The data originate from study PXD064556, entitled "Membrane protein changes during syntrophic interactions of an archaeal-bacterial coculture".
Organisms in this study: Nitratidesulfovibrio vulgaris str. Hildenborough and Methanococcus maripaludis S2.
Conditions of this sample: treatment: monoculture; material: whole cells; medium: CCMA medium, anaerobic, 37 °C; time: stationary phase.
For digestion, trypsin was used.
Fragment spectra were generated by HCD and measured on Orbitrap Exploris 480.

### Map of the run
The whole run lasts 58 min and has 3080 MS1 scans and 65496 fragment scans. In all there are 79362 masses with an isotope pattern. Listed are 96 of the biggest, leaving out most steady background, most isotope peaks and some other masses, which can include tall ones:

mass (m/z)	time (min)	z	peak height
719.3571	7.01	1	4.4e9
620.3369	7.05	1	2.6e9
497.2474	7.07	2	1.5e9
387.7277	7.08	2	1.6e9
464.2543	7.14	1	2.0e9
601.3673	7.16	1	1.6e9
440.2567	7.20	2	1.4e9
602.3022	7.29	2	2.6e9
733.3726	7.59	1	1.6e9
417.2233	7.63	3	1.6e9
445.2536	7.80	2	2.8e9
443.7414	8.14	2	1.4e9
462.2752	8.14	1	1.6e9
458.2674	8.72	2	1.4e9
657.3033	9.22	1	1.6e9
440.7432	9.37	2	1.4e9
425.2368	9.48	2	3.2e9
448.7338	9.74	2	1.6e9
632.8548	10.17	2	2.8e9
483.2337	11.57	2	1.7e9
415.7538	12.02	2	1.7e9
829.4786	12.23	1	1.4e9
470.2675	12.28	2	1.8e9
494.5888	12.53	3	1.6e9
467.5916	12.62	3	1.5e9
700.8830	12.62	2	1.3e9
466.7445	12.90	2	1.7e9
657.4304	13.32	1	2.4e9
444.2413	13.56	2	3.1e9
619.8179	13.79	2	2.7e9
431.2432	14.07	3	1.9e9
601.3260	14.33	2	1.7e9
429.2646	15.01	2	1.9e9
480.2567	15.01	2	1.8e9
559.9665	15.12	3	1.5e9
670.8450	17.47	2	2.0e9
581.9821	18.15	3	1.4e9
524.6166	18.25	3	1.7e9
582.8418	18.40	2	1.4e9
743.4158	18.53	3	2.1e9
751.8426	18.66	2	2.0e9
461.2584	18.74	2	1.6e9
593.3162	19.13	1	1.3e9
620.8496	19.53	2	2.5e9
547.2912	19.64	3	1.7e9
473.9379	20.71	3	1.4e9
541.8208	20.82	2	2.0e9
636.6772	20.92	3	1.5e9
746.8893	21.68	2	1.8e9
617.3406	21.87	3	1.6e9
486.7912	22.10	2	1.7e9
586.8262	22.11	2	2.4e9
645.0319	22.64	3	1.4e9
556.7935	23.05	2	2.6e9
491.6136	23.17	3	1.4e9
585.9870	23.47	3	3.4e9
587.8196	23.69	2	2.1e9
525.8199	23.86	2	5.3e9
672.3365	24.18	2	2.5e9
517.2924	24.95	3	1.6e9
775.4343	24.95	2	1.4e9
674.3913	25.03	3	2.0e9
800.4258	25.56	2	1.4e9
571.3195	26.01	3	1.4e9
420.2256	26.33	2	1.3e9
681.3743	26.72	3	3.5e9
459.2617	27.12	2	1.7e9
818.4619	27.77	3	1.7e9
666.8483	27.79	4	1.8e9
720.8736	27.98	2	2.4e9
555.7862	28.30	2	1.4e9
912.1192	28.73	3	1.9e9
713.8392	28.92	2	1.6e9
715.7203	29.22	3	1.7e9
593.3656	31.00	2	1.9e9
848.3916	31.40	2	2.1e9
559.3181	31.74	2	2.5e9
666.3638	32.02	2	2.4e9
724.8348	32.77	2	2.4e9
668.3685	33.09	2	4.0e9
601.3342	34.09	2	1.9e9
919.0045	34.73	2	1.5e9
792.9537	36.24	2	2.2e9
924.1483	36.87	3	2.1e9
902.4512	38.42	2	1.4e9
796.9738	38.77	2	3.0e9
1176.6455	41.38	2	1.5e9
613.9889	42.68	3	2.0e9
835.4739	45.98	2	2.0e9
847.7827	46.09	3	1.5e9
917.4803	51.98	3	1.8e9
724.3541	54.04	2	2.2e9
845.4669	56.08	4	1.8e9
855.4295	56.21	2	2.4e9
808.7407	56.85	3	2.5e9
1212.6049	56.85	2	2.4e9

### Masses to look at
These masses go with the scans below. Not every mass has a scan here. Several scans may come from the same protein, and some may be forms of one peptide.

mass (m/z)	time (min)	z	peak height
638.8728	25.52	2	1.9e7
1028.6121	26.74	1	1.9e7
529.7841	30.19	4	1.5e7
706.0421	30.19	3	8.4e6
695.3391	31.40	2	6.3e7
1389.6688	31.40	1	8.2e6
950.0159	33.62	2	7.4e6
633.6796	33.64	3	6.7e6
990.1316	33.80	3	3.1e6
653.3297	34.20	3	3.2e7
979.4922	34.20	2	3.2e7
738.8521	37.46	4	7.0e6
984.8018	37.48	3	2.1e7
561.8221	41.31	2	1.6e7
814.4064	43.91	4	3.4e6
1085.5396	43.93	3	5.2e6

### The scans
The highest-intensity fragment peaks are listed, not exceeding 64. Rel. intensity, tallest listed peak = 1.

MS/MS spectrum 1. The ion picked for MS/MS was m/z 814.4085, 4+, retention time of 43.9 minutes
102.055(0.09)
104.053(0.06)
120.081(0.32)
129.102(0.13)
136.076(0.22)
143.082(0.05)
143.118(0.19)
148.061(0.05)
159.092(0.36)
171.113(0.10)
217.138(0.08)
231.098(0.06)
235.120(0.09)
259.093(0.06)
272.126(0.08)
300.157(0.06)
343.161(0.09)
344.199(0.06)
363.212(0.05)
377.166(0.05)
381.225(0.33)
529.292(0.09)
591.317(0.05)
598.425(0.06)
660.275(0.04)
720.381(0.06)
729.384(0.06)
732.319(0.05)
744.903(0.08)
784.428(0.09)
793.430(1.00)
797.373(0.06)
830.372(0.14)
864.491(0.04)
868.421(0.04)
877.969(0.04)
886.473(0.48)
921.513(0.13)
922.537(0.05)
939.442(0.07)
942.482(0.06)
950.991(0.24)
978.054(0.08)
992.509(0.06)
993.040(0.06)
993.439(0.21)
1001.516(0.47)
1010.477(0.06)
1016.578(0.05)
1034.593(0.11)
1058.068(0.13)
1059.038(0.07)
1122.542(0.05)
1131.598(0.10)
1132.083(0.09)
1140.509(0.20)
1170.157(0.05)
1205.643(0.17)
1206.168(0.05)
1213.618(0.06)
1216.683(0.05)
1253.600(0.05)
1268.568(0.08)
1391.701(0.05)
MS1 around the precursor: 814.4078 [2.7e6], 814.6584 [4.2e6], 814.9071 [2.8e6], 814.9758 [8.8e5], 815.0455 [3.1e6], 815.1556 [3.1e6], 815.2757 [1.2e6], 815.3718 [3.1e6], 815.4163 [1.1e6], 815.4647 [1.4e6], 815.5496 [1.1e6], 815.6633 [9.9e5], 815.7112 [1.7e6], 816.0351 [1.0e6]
Assigned peaks:
381.225	y3 +PHK
744.903	y12²⁺
793.430	y13²⁺ +P
529.292	y13³⁺
886.473	y14²⁺ +W
591.317	y14³⁺
950.991	y15²⁺ +E
1001.516	y16²⁺ +T
1058.068	y17²⁺ +I
1131.598	y18²⁺ +F
171.113	b2 +AV
343.161	b4 +GD
660.275	b7 +EMG
830.372	b9 +GL
993.439	b10 +Y
1140.509	b11 +F
1253.600	b12 +I
129.102	y1-H2O
363.212	y3-H2O
784.428	y13-H2O²⁺
942.482	y15-NH3²⁺
992.509	y16-H2O²⁺
143.118	a2
231.098	internal-TE
235.120	internal-PH
102.055	imm(E)
104.053	imm(M)
120.081	imm(F)
136.076	imm(Y)
159.092	imm(W)
Best match: AVGDEMGGLYFITEWPTQTRPFYTLPHK
ID confidence: 90%
Other contenders: none
Protein: Aspartate--tRNA(Asp/Asn) ligase (aspS, Q6LWU0)
Likely co-fragmented peptide: AAEAPVEEAAAEEVVEEAAAETQE/3 at m/z 815.04, with b2 143.082, y1 148.061, b3 272.126, y3 377.166, b8 797.373, b10 939.442, b11 1010.477, b13 1268.568

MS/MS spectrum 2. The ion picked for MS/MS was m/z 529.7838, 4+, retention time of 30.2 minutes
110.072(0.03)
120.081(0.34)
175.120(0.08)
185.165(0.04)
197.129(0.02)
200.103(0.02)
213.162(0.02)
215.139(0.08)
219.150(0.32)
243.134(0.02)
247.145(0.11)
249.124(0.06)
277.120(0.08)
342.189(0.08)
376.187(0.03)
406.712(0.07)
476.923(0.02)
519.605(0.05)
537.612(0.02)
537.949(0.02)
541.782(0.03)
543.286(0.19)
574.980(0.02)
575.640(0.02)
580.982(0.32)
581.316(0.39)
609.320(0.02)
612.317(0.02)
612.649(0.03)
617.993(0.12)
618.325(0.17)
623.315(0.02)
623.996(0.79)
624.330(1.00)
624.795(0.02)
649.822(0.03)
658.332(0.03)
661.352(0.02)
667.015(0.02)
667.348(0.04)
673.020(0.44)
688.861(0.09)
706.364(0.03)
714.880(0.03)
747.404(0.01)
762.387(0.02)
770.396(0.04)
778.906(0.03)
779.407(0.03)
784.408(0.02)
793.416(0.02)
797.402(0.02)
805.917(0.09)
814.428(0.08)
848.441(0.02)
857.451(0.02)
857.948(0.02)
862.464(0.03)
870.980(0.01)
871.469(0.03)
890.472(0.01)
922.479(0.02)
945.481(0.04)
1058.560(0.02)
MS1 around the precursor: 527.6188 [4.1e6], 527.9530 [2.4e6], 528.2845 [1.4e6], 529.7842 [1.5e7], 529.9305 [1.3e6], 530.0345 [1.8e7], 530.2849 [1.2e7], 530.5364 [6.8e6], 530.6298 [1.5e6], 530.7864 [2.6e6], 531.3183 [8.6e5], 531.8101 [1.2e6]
Assigned peaks:
175.120	y1 +R
342.189	y5²⁺
406.712	y6²⁺ +E
658.332	y10²⁺
714.880	y11²⁺ +I
476.923	y11³⁺
778.906	y12²⁺ +Q
519.605	y12³⁺
814.428	y13²⁺ +A
543.286	y13³⁺
870.980	y14²⁺ +I
580.982	y14³⁺
623.996	y15³⁺ +E
673.020	y16³⁺ +F
247.145	b2 +VF
376.187	b3 +E
649.822	y10-NH3²⁺
706.364	y11-NH3²⁺
770.396	y12-NH3²⁺
805.917	y13-NH3²⁺
862.464	y14-NH3²⁺
219.150	a2
1058.560	p²⁺
200.103	internal-AQ
215.139	internal-EI-CO
243.134	internal-EI
249.124	internal-FE-CO
277.120	internal-FE
110.072	imm(H)
120.081	imm(F)
581.316	y14³⁺ isotope
624.330	y15³⁺ isotope
779.407	y12²⁺ isotope
Best match: VFEIAQIFRAEEHNTRR
ID confidence: 99%
Other contenders: none
Protein: Aspartate--tRNA(Asp/Asn) ligase (aspS, Q6LWU0)

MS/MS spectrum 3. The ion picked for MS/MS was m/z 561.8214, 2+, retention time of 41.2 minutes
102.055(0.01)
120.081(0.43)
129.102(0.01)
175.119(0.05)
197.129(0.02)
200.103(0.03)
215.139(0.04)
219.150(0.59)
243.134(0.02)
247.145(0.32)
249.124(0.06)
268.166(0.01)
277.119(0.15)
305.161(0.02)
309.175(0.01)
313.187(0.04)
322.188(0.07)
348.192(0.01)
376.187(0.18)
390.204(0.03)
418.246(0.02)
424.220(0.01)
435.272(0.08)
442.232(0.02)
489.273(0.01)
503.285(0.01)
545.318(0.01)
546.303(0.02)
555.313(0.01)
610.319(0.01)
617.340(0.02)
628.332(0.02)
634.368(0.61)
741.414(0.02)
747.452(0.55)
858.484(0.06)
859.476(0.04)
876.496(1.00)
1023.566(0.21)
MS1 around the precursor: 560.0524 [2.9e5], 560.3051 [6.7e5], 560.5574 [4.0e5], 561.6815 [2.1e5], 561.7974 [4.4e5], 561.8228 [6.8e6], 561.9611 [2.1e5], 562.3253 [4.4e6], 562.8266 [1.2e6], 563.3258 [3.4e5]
Relative to scan 2, this peptide measures about 993.48 Da lighter. Shared peaks include scan 2's b2, b3 and y1.
Assigned peaks:
175.119	y1 +R
322.188	y2 +F
435.272	y3 +I
634.368	y5 +AQ
747.452	y6 +I
876.496	y7 +E
1023.566	y8 +F
247.145	b2 +VF
376.187	b3 +E
489.273	b4 +I
305.161	y2-NH3
418.246	y3-NH3
545.318	y4-H2O
546.303	y4-NH3
617.340	y5-NH3
309.175	y5-NH3²⁺
858.484	y7-H2O
859.476	y7-NH3
503.285	y8-H2O²⁺
219.150	a2
348.192	a3
200.103	internal-AQ
215.139	internal-EI-CO
243.134	internal-EI
249.124	internal-FE-CO
277.119	internal-FE
313.187	internal-IAQ
390.204	internal-FEI
442.232	internal-EIAQ
102.055	imm(E)
120.081	imm(F)
Best match: VFEIAQIFR
ID confidence: 99%
Other contenders: none
Protein: Aspartate--tRNA(Asp/Asn) ligase (aspS, Q6LWU0)

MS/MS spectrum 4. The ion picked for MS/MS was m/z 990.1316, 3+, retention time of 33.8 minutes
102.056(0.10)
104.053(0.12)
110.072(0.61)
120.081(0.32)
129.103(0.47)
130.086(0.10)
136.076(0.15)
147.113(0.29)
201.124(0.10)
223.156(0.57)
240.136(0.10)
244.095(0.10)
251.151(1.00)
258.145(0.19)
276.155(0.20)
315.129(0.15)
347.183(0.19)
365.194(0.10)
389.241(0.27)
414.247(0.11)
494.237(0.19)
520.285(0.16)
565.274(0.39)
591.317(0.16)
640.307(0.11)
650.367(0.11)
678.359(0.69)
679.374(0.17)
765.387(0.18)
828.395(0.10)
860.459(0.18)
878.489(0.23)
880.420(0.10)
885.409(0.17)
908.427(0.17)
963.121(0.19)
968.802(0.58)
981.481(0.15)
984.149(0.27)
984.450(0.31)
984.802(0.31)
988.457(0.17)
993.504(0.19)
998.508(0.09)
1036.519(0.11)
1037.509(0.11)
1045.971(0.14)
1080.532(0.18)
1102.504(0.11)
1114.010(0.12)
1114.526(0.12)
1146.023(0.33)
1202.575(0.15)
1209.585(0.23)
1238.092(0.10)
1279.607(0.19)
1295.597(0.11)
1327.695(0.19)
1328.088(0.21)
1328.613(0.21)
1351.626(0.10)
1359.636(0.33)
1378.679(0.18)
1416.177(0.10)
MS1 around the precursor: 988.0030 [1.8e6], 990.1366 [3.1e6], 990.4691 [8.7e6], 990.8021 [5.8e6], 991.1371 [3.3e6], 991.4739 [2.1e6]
Assigned peaks:
147.113	y1 +K
276.155	y2 +E
389.241	y3 +L
520.285	y4 +M
591.317	y5 +A
908.427	y8 +DAM
1036.519	y9 +K
1279.607	y11 +NE
640.307	y11²⁺
1378.679	y12 +V
880.420	y15²⁺ +M(ox)SF
988.457	y17²⁺ +SE
1045.971	y18²⁺ +D
1102.504	y19²⁺ +I
1146.023	y20²⁺ +S
1202.575	y21²⁺ +I
1238.092	y22²⁺ +A
1359.636	y24²⁺ +NE
1416.177	y25²⁺ +L
251.151	b2 +HL
365.194	b3 +N
494.237	b4 +E
565.274	b5 +A
678.359	b6 +I
765.387	b7 +S
878.489	b8 +I
993.504	b9 +D
1080.532	b10 +S
1209.585	b11 +E
129.103	y1-H2O
130.086	y1-NH3
258.145	y2-H2O
347.183	b3-H2O
860.459	b8-H2O
223.156	a2
650.367	a6
968.802	p-CH4SO³⁺
984.450	p-NH3³⁺
201.124	internal-IS
244.095	internal-NE
315.129	internal-NEA
102.056	imm(E)
104.053	imm(M)
110.072	imm(H)
120.081	imm(F)
Best match: HLNEAISIDSEM(ox)SFVNEKDAMAMLEK
ID confidence: 99%
Other contenders: none
Protein: Aspartate--tRNA(Asp/Asn) ligase (aspS, Q6LWU0)

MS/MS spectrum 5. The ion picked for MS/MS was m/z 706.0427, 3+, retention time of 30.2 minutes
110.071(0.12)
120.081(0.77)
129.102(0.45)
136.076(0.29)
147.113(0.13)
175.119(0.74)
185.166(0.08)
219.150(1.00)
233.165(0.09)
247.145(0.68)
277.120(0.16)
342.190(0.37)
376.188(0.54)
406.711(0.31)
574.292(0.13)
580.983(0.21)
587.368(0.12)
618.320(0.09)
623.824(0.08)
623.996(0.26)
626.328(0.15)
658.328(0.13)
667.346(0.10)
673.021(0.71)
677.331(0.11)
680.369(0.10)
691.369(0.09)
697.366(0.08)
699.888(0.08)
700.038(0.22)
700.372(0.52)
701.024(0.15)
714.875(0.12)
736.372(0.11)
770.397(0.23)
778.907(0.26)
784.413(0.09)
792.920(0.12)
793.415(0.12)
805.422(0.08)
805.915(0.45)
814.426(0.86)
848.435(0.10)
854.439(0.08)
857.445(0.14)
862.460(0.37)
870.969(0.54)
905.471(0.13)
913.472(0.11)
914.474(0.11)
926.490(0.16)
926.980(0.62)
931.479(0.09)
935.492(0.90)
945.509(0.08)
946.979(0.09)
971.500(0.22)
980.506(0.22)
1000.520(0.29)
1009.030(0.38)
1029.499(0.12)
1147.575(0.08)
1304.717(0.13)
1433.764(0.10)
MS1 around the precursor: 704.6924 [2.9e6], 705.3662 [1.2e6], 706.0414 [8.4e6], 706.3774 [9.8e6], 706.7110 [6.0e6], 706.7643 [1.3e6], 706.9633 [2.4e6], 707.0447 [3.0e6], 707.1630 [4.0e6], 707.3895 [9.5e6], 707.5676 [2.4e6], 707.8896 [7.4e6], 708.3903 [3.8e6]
The same neutral mass as scan 2, at another charge and at about the same time. The peaks in common include that scan's y6²⁺, y11²⁺, y12²⁺, y13²⁺, y14²⁺, y14³⁺, y15³⁺ and y16³⁺.
Assigned peaks:
175.119	y1 +R
342.190	y5²⁺
406.711	y6²⁺ +E
714.875	y11²⁺
778.907	y12²⁺ +Q
814.426	y13²⁺ +A
870.969	y14²⁺ +I
580.983	y14³⁺
935.492	y15²⁺ +E
623.996	y15³⁺
1009.030	y16²⁺ +F
673.021	y16³⁺
247.145	b2 +VF
376.188	b3 +E
971.500	b16²⁺
770.397	y12-NH3²⁺
805.422	y13-H2O²⁺
805.915	y13-NH3²⁺
862.460	y14-NH3²⁺
926.490	y15-H2O²⁺
926.980	y15-NH3²⁺
1000.520	y16-NH3²⁺
219.150	a2
700.038	p-H2O³⁺
700.372	p-NH3³⁺
277.120	internal-FE
110.071	imm(H)
120.081	imm(F)
Best match: VFEIAQIFRAEEHNTRR
ID confidence: 99%
Other contenders: none
Protein: Aspartate--tRNA(Asp/Asn) ligase (aspS, Q6LWU0)

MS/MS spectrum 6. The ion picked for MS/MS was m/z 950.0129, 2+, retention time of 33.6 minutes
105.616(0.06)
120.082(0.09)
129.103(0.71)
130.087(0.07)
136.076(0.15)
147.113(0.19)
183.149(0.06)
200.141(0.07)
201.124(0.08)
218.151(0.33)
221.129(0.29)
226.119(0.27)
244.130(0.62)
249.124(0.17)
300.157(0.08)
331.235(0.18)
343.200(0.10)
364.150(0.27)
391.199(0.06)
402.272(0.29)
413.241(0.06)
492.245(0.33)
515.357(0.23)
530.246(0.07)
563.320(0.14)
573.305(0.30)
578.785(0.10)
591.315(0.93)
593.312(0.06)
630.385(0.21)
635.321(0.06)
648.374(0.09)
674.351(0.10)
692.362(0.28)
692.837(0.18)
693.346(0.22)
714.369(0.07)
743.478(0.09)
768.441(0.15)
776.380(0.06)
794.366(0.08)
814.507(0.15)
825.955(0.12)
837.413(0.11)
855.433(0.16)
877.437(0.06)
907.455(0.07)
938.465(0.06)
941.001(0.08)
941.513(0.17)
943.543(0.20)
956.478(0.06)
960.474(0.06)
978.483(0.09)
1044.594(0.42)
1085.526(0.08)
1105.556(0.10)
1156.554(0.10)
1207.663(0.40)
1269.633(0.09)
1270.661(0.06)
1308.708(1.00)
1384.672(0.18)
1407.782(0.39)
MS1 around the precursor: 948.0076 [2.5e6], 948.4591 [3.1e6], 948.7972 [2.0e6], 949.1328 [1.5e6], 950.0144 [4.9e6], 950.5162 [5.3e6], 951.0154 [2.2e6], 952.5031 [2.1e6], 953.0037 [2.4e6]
Assigned peaks:
147.113	y1 +K
218.151	y2 +A
331.235	y3 +I
402.272	y4 +A
515.357	y5 +I
630.385	y6 +D
743.478	y7 +I
814.507	y8 +A
943.543	y9 +E
1044.594	y10 +T
1207.663	y11 +Y
1308.708	y12 +T
1407.782	y13 +V
768.441	y14²⁺ +K
825.955	y15²⁺ +D
249.124	b2 +TF
364.150	b3 +D
492.245	b4 +K
591.315	b5 +V
692.362	b6 +T
855.433	b7 +Y
956.478	b8 +T
1085.526	b9 +E
1156.554	b10 +A
578.785	b10²⁺
1269.633	b11 +I
635.321	b11²⁺
1384.672	b12 +D
692.837	b12²⁺
129.103	y1-H2O
130.087	y1-NH3
200.141	y2-H2O
201.124	y2-NH3
573.305	b5-H2O
674.351	b6-H2O
837.413	b7-H2O
938.465	b8-H2O
776.380	b14-NH3²⁺
221.129	a2
563.320	a5
941.001	p-H2O²⁺
244.130	internal-DK
300.157	internal-AID
343.200	internal-DKV
391.199	internal-FDK
413.241	internal-AIDI
120.082	imm(F)
136.076	imm(Y)
Best match: TFDKVTYTEAIDIAIAK
ID confidence: 99%
Other contenders: none
Protein: Aspartate--tRNA(Asp/Asn) ligase (aspS, Q6LWU0)

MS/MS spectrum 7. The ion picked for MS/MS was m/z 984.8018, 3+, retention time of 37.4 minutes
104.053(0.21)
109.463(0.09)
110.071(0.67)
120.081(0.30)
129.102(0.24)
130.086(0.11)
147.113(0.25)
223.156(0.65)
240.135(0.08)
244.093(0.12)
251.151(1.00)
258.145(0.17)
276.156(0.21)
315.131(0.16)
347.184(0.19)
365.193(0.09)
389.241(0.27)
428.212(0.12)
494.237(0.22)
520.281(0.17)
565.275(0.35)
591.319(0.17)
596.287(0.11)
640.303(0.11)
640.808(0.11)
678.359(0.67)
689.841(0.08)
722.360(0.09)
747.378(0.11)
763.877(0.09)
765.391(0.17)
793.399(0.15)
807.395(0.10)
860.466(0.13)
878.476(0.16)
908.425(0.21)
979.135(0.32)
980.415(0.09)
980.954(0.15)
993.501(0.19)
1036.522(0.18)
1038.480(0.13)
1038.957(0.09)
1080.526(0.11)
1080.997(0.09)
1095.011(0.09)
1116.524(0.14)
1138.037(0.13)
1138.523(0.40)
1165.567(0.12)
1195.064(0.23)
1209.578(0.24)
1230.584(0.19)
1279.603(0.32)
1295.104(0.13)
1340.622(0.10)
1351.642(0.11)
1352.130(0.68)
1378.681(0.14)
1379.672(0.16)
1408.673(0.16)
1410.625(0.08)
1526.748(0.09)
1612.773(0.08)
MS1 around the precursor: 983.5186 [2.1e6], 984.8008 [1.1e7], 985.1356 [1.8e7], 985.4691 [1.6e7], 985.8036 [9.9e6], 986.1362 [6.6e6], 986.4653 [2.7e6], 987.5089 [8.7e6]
Relative to scan 4, the neutral mass is about 15.99 Da lighter. Shared peaks include that scan's y3, y4, y5, y8, y9, y11, y11²⁺ and y12.
Assigned peaks:
147.113	y1 +K
276.156	y2 +E
389.241	y3 +L
520.281	y4 +M
591.319	y5 +A
722.360	y6 +M
793.399	y7 +A
908.425	y8 +D
1036.522	y9 +K
1165.567	y10 +E
1279.603	y11 +N
640.303	y11²⁺
1378.681	y12 +V
689.841	y12²⁺
1612.773	y14 +SF
251.151	b2 +HL
365.193	b3 +N
494.237	b4 +E
565.275	b5 +A
678.359	b6 +I
765.391	b7 +S
878.476	b8 +I
993.501	b9 +D
1080.526	b10 +S
1209.578	b11 +E
1340.622	b12 +M
129.102	y1-H2O
130.086	y1-NH3
258.145	y2-H2O
347.184	b3-H2O
747.378	b7-H2O
860.466	b8-H2O
596.287	b11-H2O²⁺
1410.625	b13-NH3
223.156	a2
244.093	internal-NE
315.131	internal-NEA
428.212	internal-LNEA
104.053	imm(M)
110.071	imm(H)
120.081	imm(F)
640.808	y11²⁺ isotope
Best match: HLNEAISIDSEMSFVNEKDAMAMLEK
ID confidence: 99%
Other contenders: none
Protein: Aspartate--tRNA(Asp/Asn) ligase (aspS, Q6LWU0)

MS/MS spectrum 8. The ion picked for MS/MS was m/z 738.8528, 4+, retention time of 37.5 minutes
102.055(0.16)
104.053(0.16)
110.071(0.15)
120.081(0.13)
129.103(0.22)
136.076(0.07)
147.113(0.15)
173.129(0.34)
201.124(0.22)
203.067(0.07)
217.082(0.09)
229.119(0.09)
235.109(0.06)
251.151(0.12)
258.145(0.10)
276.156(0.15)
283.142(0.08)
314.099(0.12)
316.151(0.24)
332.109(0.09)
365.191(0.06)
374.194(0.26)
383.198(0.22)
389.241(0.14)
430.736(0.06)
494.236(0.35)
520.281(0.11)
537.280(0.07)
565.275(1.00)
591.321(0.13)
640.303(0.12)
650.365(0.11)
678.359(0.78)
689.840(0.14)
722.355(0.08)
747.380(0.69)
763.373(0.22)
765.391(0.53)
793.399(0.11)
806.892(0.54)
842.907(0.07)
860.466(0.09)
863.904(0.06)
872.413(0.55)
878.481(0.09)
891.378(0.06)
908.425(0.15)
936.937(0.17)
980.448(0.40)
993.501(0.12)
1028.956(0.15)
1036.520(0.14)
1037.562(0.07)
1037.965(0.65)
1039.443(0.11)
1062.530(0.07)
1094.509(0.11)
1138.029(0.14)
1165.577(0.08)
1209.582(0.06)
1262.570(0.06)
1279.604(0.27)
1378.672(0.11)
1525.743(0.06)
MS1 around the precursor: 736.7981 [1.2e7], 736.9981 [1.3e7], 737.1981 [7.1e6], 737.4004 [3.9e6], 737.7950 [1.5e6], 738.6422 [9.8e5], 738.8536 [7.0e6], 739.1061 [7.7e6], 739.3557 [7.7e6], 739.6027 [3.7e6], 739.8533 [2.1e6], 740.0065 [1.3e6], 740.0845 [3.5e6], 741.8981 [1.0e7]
Same neutral mass as scan 7, at another charge and at about the same time. The peaks in common include that scan's y6, y7, y8, y9, y11, y11²⁺, y12 and y12²⁺.
Assigned peaks:
147.113	y1 +K
276.156	y2 +E
389.241	y3 +L
520.281	y4 +M
591.321	y5 +A
722.355	y6 +M
793.399	y7 +A
908.425	y8 +D
1036.520	y9 +K
1279.604	y11 +NE
640.303	y11²⁺
1378.672	y12 +V
689.840	y12²⁺
1525.743	y13 +F
763.373	y13²⁺
806.892	y14²⁺ +S
872.413	y15²⁺ +M
936.937	y16²⁺ +E
980.448	y17²⁺ +S
1037.965	y18²⁺ +D
1094.509	y19²⁺ +I
1138.029	y20²⁺ +S
251.151	b2 +HL
365.191	b3 +N
494.236	b4 +E
565.275	b5 +A
283.142	b5²⁺
678.359	b6 +I
765.391	b7 +S
383.198	b7²⁺
878.481	b8 +I
993.501	b9 +D
1209.582	b11 +SE
129.103	y1-H2O
258.145	y2-H2O
1262.570	y11-NH3
863.904	y15-NH3²⁺
1028.956	y18-H2O²⁺
747.380	b7-H2O
374.194	b7-H2O²⁺
860.466	b8-H2O
430.736	b8-H2O²⁺
1062.530	b10-H2O
537.280	a5
650.365	a6
173.129	internal-IS-CO
201.124	internal-IS
203.067	internal-DS
217.082	internal-SE
229.119	internal-ID
235.109	internal-SF
314.099	internal-DSE-H2O
316.151	internal-SID
332.109	internal-DSE
102.055	imm(E)
104.053	imm(M)
110.071	imm(H)
120.081	imm(F)
Best match: HLNEAISIDSEMSFVNEKDAMAMLEK
ID confidence: 99%
Other contenders: none
Protein: Aspartate--tRNA(Asp/Asn) ligase (aspS, Q6LWU0)

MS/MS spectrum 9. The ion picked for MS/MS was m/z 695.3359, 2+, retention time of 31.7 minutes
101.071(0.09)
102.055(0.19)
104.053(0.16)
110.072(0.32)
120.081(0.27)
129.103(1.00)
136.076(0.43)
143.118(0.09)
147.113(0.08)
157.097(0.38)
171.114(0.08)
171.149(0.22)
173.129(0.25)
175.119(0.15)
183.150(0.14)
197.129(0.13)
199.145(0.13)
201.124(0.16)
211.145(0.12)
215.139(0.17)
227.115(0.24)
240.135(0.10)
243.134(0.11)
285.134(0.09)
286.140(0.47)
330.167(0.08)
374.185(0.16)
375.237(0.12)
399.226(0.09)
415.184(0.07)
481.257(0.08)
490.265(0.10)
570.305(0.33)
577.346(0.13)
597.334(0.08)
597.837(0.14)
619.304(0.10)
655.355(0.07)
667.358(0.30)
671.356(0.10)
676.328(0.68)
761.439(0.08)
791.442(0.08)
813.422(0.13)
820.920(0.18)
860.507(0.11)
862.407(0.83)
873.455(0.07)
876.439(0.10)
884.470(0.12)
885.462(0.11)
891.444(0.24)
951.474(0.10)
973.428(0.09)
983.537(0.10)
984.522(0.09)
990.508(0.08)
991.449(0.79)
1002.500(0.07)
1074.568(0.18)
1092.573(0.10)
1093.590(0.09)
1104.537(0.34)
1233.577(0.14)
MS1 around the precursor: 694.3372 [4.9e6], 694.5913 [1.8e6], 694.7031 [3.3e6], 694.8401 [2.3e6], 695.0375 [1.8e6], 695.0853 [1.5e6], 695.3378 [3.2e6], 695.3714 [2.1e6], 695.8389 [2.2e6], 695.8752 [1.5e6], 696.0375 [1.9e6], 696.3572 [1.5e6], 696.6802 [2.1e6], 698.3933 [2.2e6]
Assigned peaks:
175.119	y1 +R
375.237	y3 +LS
490.265	y4 +D
619.304	y5 +E
676.328	y6 +G
862.407	y7 +W
991.449	y8 +E
1104.537	y9 +I
1233.577	y10 +E
157.097	b2 +GV
286.140	b3 +E
399.226	b4 +I
129.103	a2
173.129	internal-LS-CO
201.124	internal-LS
215.139	internal-EI-CO
243.134	internal-EI
415.184	internal-GEDL
102.055	imm(E)
Best match: GVEIEWGEDLSR
ID confidence: 99%
Other contenders: none
Protein: Aspartate--tRNA(Asp/Asn) ligase (aspS, Q6LWU0)

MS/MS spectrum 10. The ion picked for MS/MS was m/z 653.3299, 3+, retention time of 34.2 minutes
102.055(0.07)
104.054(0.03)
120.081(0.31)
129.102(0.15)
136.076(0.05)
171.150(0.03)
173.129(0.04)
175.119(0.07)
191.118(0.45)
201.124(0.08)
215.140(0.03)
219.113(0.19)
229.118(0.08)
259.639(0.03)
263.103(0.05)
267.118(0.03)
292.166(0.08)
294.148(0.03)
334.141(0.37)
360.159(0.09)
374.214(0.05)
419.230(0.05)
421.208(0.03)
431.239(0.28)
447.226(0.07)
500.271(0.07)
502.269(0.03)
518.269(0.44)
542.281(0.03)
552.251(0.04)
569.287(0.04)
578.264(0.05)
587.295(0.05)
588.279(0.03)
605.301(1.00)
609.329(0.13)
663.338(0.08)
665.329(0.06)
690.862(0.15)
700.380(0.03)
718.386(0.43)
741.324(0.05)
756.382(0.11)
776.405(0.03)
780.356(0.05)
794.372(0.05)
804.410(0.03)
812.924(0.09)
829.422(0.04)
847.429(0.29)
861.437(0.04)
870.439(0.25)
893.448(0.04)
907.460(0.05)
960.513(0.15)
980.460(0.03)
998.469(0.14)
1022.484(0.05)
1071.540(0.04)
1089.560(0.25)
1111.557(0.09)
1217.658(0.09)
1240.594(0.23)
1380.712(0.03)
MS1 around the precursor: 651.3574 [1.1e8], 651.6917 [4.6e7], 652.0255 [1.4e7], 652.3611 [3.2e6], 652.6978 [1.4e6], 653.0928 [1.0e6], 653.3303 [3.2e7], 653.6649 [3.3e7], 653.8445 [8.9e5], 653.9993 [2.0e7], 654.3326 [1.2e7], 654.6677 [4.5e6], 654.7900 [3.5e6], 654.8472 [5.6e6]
Assigned peaks:
175.119	y1 +R
374.214	y3 +AQ
431.239	y4 +G
518.269	y5 +S
259.639	y5²⁺
605.301	y6 +S
718.386	y7 +I
847.429	y8 +E
960.513	y9 +L
1089.560	y10 +E
1217.658	y11 +K
609.329	y11²⁺
1380.712	y12 +Y
690.862	y12²⁺
756.382	y13²⁺ +M
812.924	y14²⁺ +L
542.281	y14³⁺
870.439	y15²⁺ +D
219.113	b2 +AF
334.141	b3 +D
447.226	b4 +L
578.264	b5 +M
741.324	b6 +Y
998.469	b8 +KE
1111.557	b9 +L
1240.594	b10 +E
587.295	y6-H2O
588.279	y6-NH3
294.148	y6-H2O²⁺
700.380	y7-H2O
829.422	y8-H2O
1071.540	y10-H2O
804.410	y14-NH3²⁺
861.437	y15-H2O²⁺
980.460	b8-H2O
191.118	a2
419.230	a4
173.129	internal-IS-CO
201.124	internal-IS
229.118	internal-DL
263.103	internal-FD
292.166	internal-YK
360.159	internal-DLM
421.208	internal-YKE
500.271	internal-KELE
552.251	internal-MYKE
102.055	imm(E)
104.054	imm(M)
120.081	imm(F)
136.076	imm(Y)
Best match: AFDLMYKELEISSGAQR
ID confidence: 99%
Other contenders: none
Protein: Aspartate--tRNA(Asp/Asn) ligase (aspS, Q6LWU0)

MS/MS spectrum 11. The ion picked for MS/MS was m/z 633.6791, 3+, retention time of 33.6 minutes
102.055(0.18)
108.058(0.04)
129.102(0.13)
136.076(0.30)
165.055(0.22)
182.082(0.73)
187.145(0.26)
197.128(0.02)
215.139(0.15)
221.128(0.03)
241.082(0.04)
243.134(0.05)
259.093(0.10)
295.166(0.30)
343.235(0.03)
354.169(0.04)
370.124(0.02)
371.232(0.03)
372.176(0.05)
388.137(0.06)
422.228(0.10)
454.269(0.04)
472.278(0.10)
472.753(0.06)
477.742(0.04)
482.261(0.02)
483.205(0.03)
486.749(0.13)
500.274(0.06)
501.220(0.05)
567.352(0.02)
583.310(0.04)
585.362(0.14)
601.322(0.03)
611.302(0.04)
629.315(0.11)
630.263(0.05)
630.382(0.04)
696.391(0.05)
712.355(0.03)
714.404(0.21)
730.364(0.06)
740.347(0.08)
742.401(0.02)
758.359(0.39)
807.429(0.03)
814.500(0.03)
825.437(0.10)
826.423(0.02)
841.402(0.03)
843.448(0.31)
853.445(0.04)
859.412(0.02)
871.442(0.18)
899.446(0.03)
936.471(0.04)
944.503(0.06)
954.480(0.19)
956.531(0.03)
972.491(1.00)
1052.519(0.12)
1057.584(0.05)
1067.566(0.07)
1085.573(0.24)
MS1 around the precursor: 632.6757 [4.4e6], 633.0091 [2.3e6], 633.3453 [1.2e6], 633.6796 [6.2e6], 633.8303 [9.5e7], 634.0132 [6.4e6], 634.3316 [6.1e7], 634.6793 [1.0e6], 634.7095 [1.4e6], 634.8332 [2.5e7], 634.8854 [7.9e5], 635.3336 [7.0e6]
Assigned peaks:
630.382	y6
814.500	y8 +AI
472.278	y9²⁺ +E
129.102	y1-H2O
221.128	a2
102.055	imm(E)
136.076	imm(Y)
Best match: TFDKVTYTEAIDIAIAK
ID confidence: 60%
Other contenders: none
Protein: Aspartate--tRNA(Asp/Asn) ligase (aspS, Q6LWU0), if the peptide is right
Likely co-fragmented peptide: TLKELEEELY/2 at m/z 633.83, with y1 182.082, b2 215.139, y2 295.166, b3 343.235, b5 585.362, b6 714.404, b7 843.448, b8 972.491, y8 1052.519, b9 1085.573

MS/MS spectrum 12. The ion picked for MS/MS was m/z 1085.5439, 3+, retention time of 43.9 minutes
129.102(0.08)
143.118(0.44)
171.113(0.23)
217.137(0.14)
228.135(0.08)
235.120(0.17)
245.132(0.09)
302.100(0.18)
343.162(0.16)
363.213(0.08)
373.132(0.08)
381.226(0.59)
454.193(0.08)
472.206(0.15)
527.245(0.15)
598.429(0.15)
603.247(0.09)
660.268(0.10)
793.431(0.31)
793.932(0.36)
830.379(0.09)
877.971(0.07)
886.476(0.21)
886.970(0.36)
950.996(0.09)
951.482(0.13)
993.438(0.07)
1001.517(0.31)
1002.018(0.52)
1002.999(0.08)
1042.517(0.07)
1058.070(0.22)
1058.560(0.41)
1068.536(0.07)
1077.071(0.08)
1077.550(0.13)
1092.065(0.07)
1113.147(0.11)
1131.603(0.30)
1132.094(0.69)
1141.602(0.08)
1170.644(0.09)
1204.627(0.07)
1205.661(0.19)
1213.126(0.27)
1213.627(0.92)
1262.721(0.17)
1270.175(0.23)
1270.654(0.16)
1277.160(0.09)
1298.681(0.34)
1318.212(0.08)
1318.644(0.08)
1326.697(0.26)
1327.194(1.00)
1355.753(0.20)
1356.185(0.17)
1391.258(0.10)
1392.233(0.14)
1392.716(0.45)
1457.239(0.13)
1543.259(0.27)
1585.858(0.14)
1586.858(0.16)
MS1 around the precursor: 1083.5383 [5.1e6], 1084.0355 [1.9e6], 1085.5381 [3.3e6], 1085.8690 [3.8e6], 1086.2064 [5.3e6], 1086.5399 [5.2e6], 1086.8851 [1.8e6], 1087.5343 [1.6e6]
Same neutral mass as scan 1, at another charge and at about the same time. Shared peaks include scan 1's b9, b10, y3, y13²⁺, y14²⁺, y15²⁺, y16²⁺ and y18²⁺.
Assigned peaks:
381.226	y3 +PHK
1585.858	y13
793.431	y13²⁺
886.476	y14²⁺ +W
950.996	y15²⁺ +E
1001.517	y16²⁺ +T
1131.603	y18²⁺ +FI
1213.126	y19²⁺ +Y
1326.697	y22²⁺ +GGL
171.113	b2 +AV
228.135	b3 +G
343.162	b4 +D
472.206	b5 +E
603.247	b6 +M
660.268	b7 +G
830.379	b9 +GL
993.438	b10 +Y
129.102	y1-H2O
363.213	y3-H2O
454.193	b5-H2O
143.118	a2
302.100	internal-GDE
793.932	y13²⁺ isotope
886.970	y14²⁺ isotope
1002.018	y16²⁺ isotope
1586.858	y13 isotope
Best match: AVGDEMGGLYFITEWPTQTRPFYTLPHK
ID confidence: 99%
Other contenders: none
Protein: Aspartate--tRNA(Asp/Asn) ligase (aspS, Q6LWU0)

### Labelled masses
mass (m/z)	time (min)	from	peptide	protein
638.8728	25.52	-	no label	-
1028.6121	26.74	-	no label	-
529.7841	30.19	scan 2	VFEIAQIFRAEEHNTRR	aspS
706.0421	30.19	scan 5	VFEIAQIFRAEEHNTRR	aspS
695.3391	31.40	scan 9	GVEIEWGEDLSR	aspS
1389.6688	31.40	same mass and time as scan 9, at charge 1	GVEIEWGEDLSR	aspS
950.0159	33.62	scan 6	TFDKVTYTEAIDIAIAK	aspS
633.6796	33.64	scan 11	TFDKVTYTEAIDIAIAK (uncertain)	aspS, if the peptide is right
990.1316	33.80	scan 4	HLNEAISIDSEM(ox)SFVNEKDAMAMLEK	aspS
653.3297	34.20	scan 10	AFDLMYKELEISSGAQR	aspS
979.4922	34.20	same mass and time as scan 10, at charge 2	AFDLMYKELEISSGAQR	aspS
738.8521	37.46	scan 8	HLNEAISIDSEMSFVNEKDAMAMLEK	aspS
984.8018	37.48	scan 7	HLNEAISIDSEMSFVNEKDAMAMLEK	aspS
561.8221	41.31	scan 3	VFEIAQIFR	aspS
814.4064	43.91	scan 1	AVGDEMGGLYFITEWPTQTRPFYTLPHK	aspS
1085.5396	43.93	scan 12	AVGDEMGGLYFITEWPTQTRPFYTLPHK	aspS

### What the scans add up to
- Scans 1, 2, 3, 4, 5, 6, 7, 8, 9, 10 and 12: 7 peptides of Aspartate--tRNA(Asp/Asn) ligase (aspS, Q6LWU0). These scans cover residues 212-254, 284-312, 317-344 and 352-368 of its 438 residues. Scan 11 may belong here too.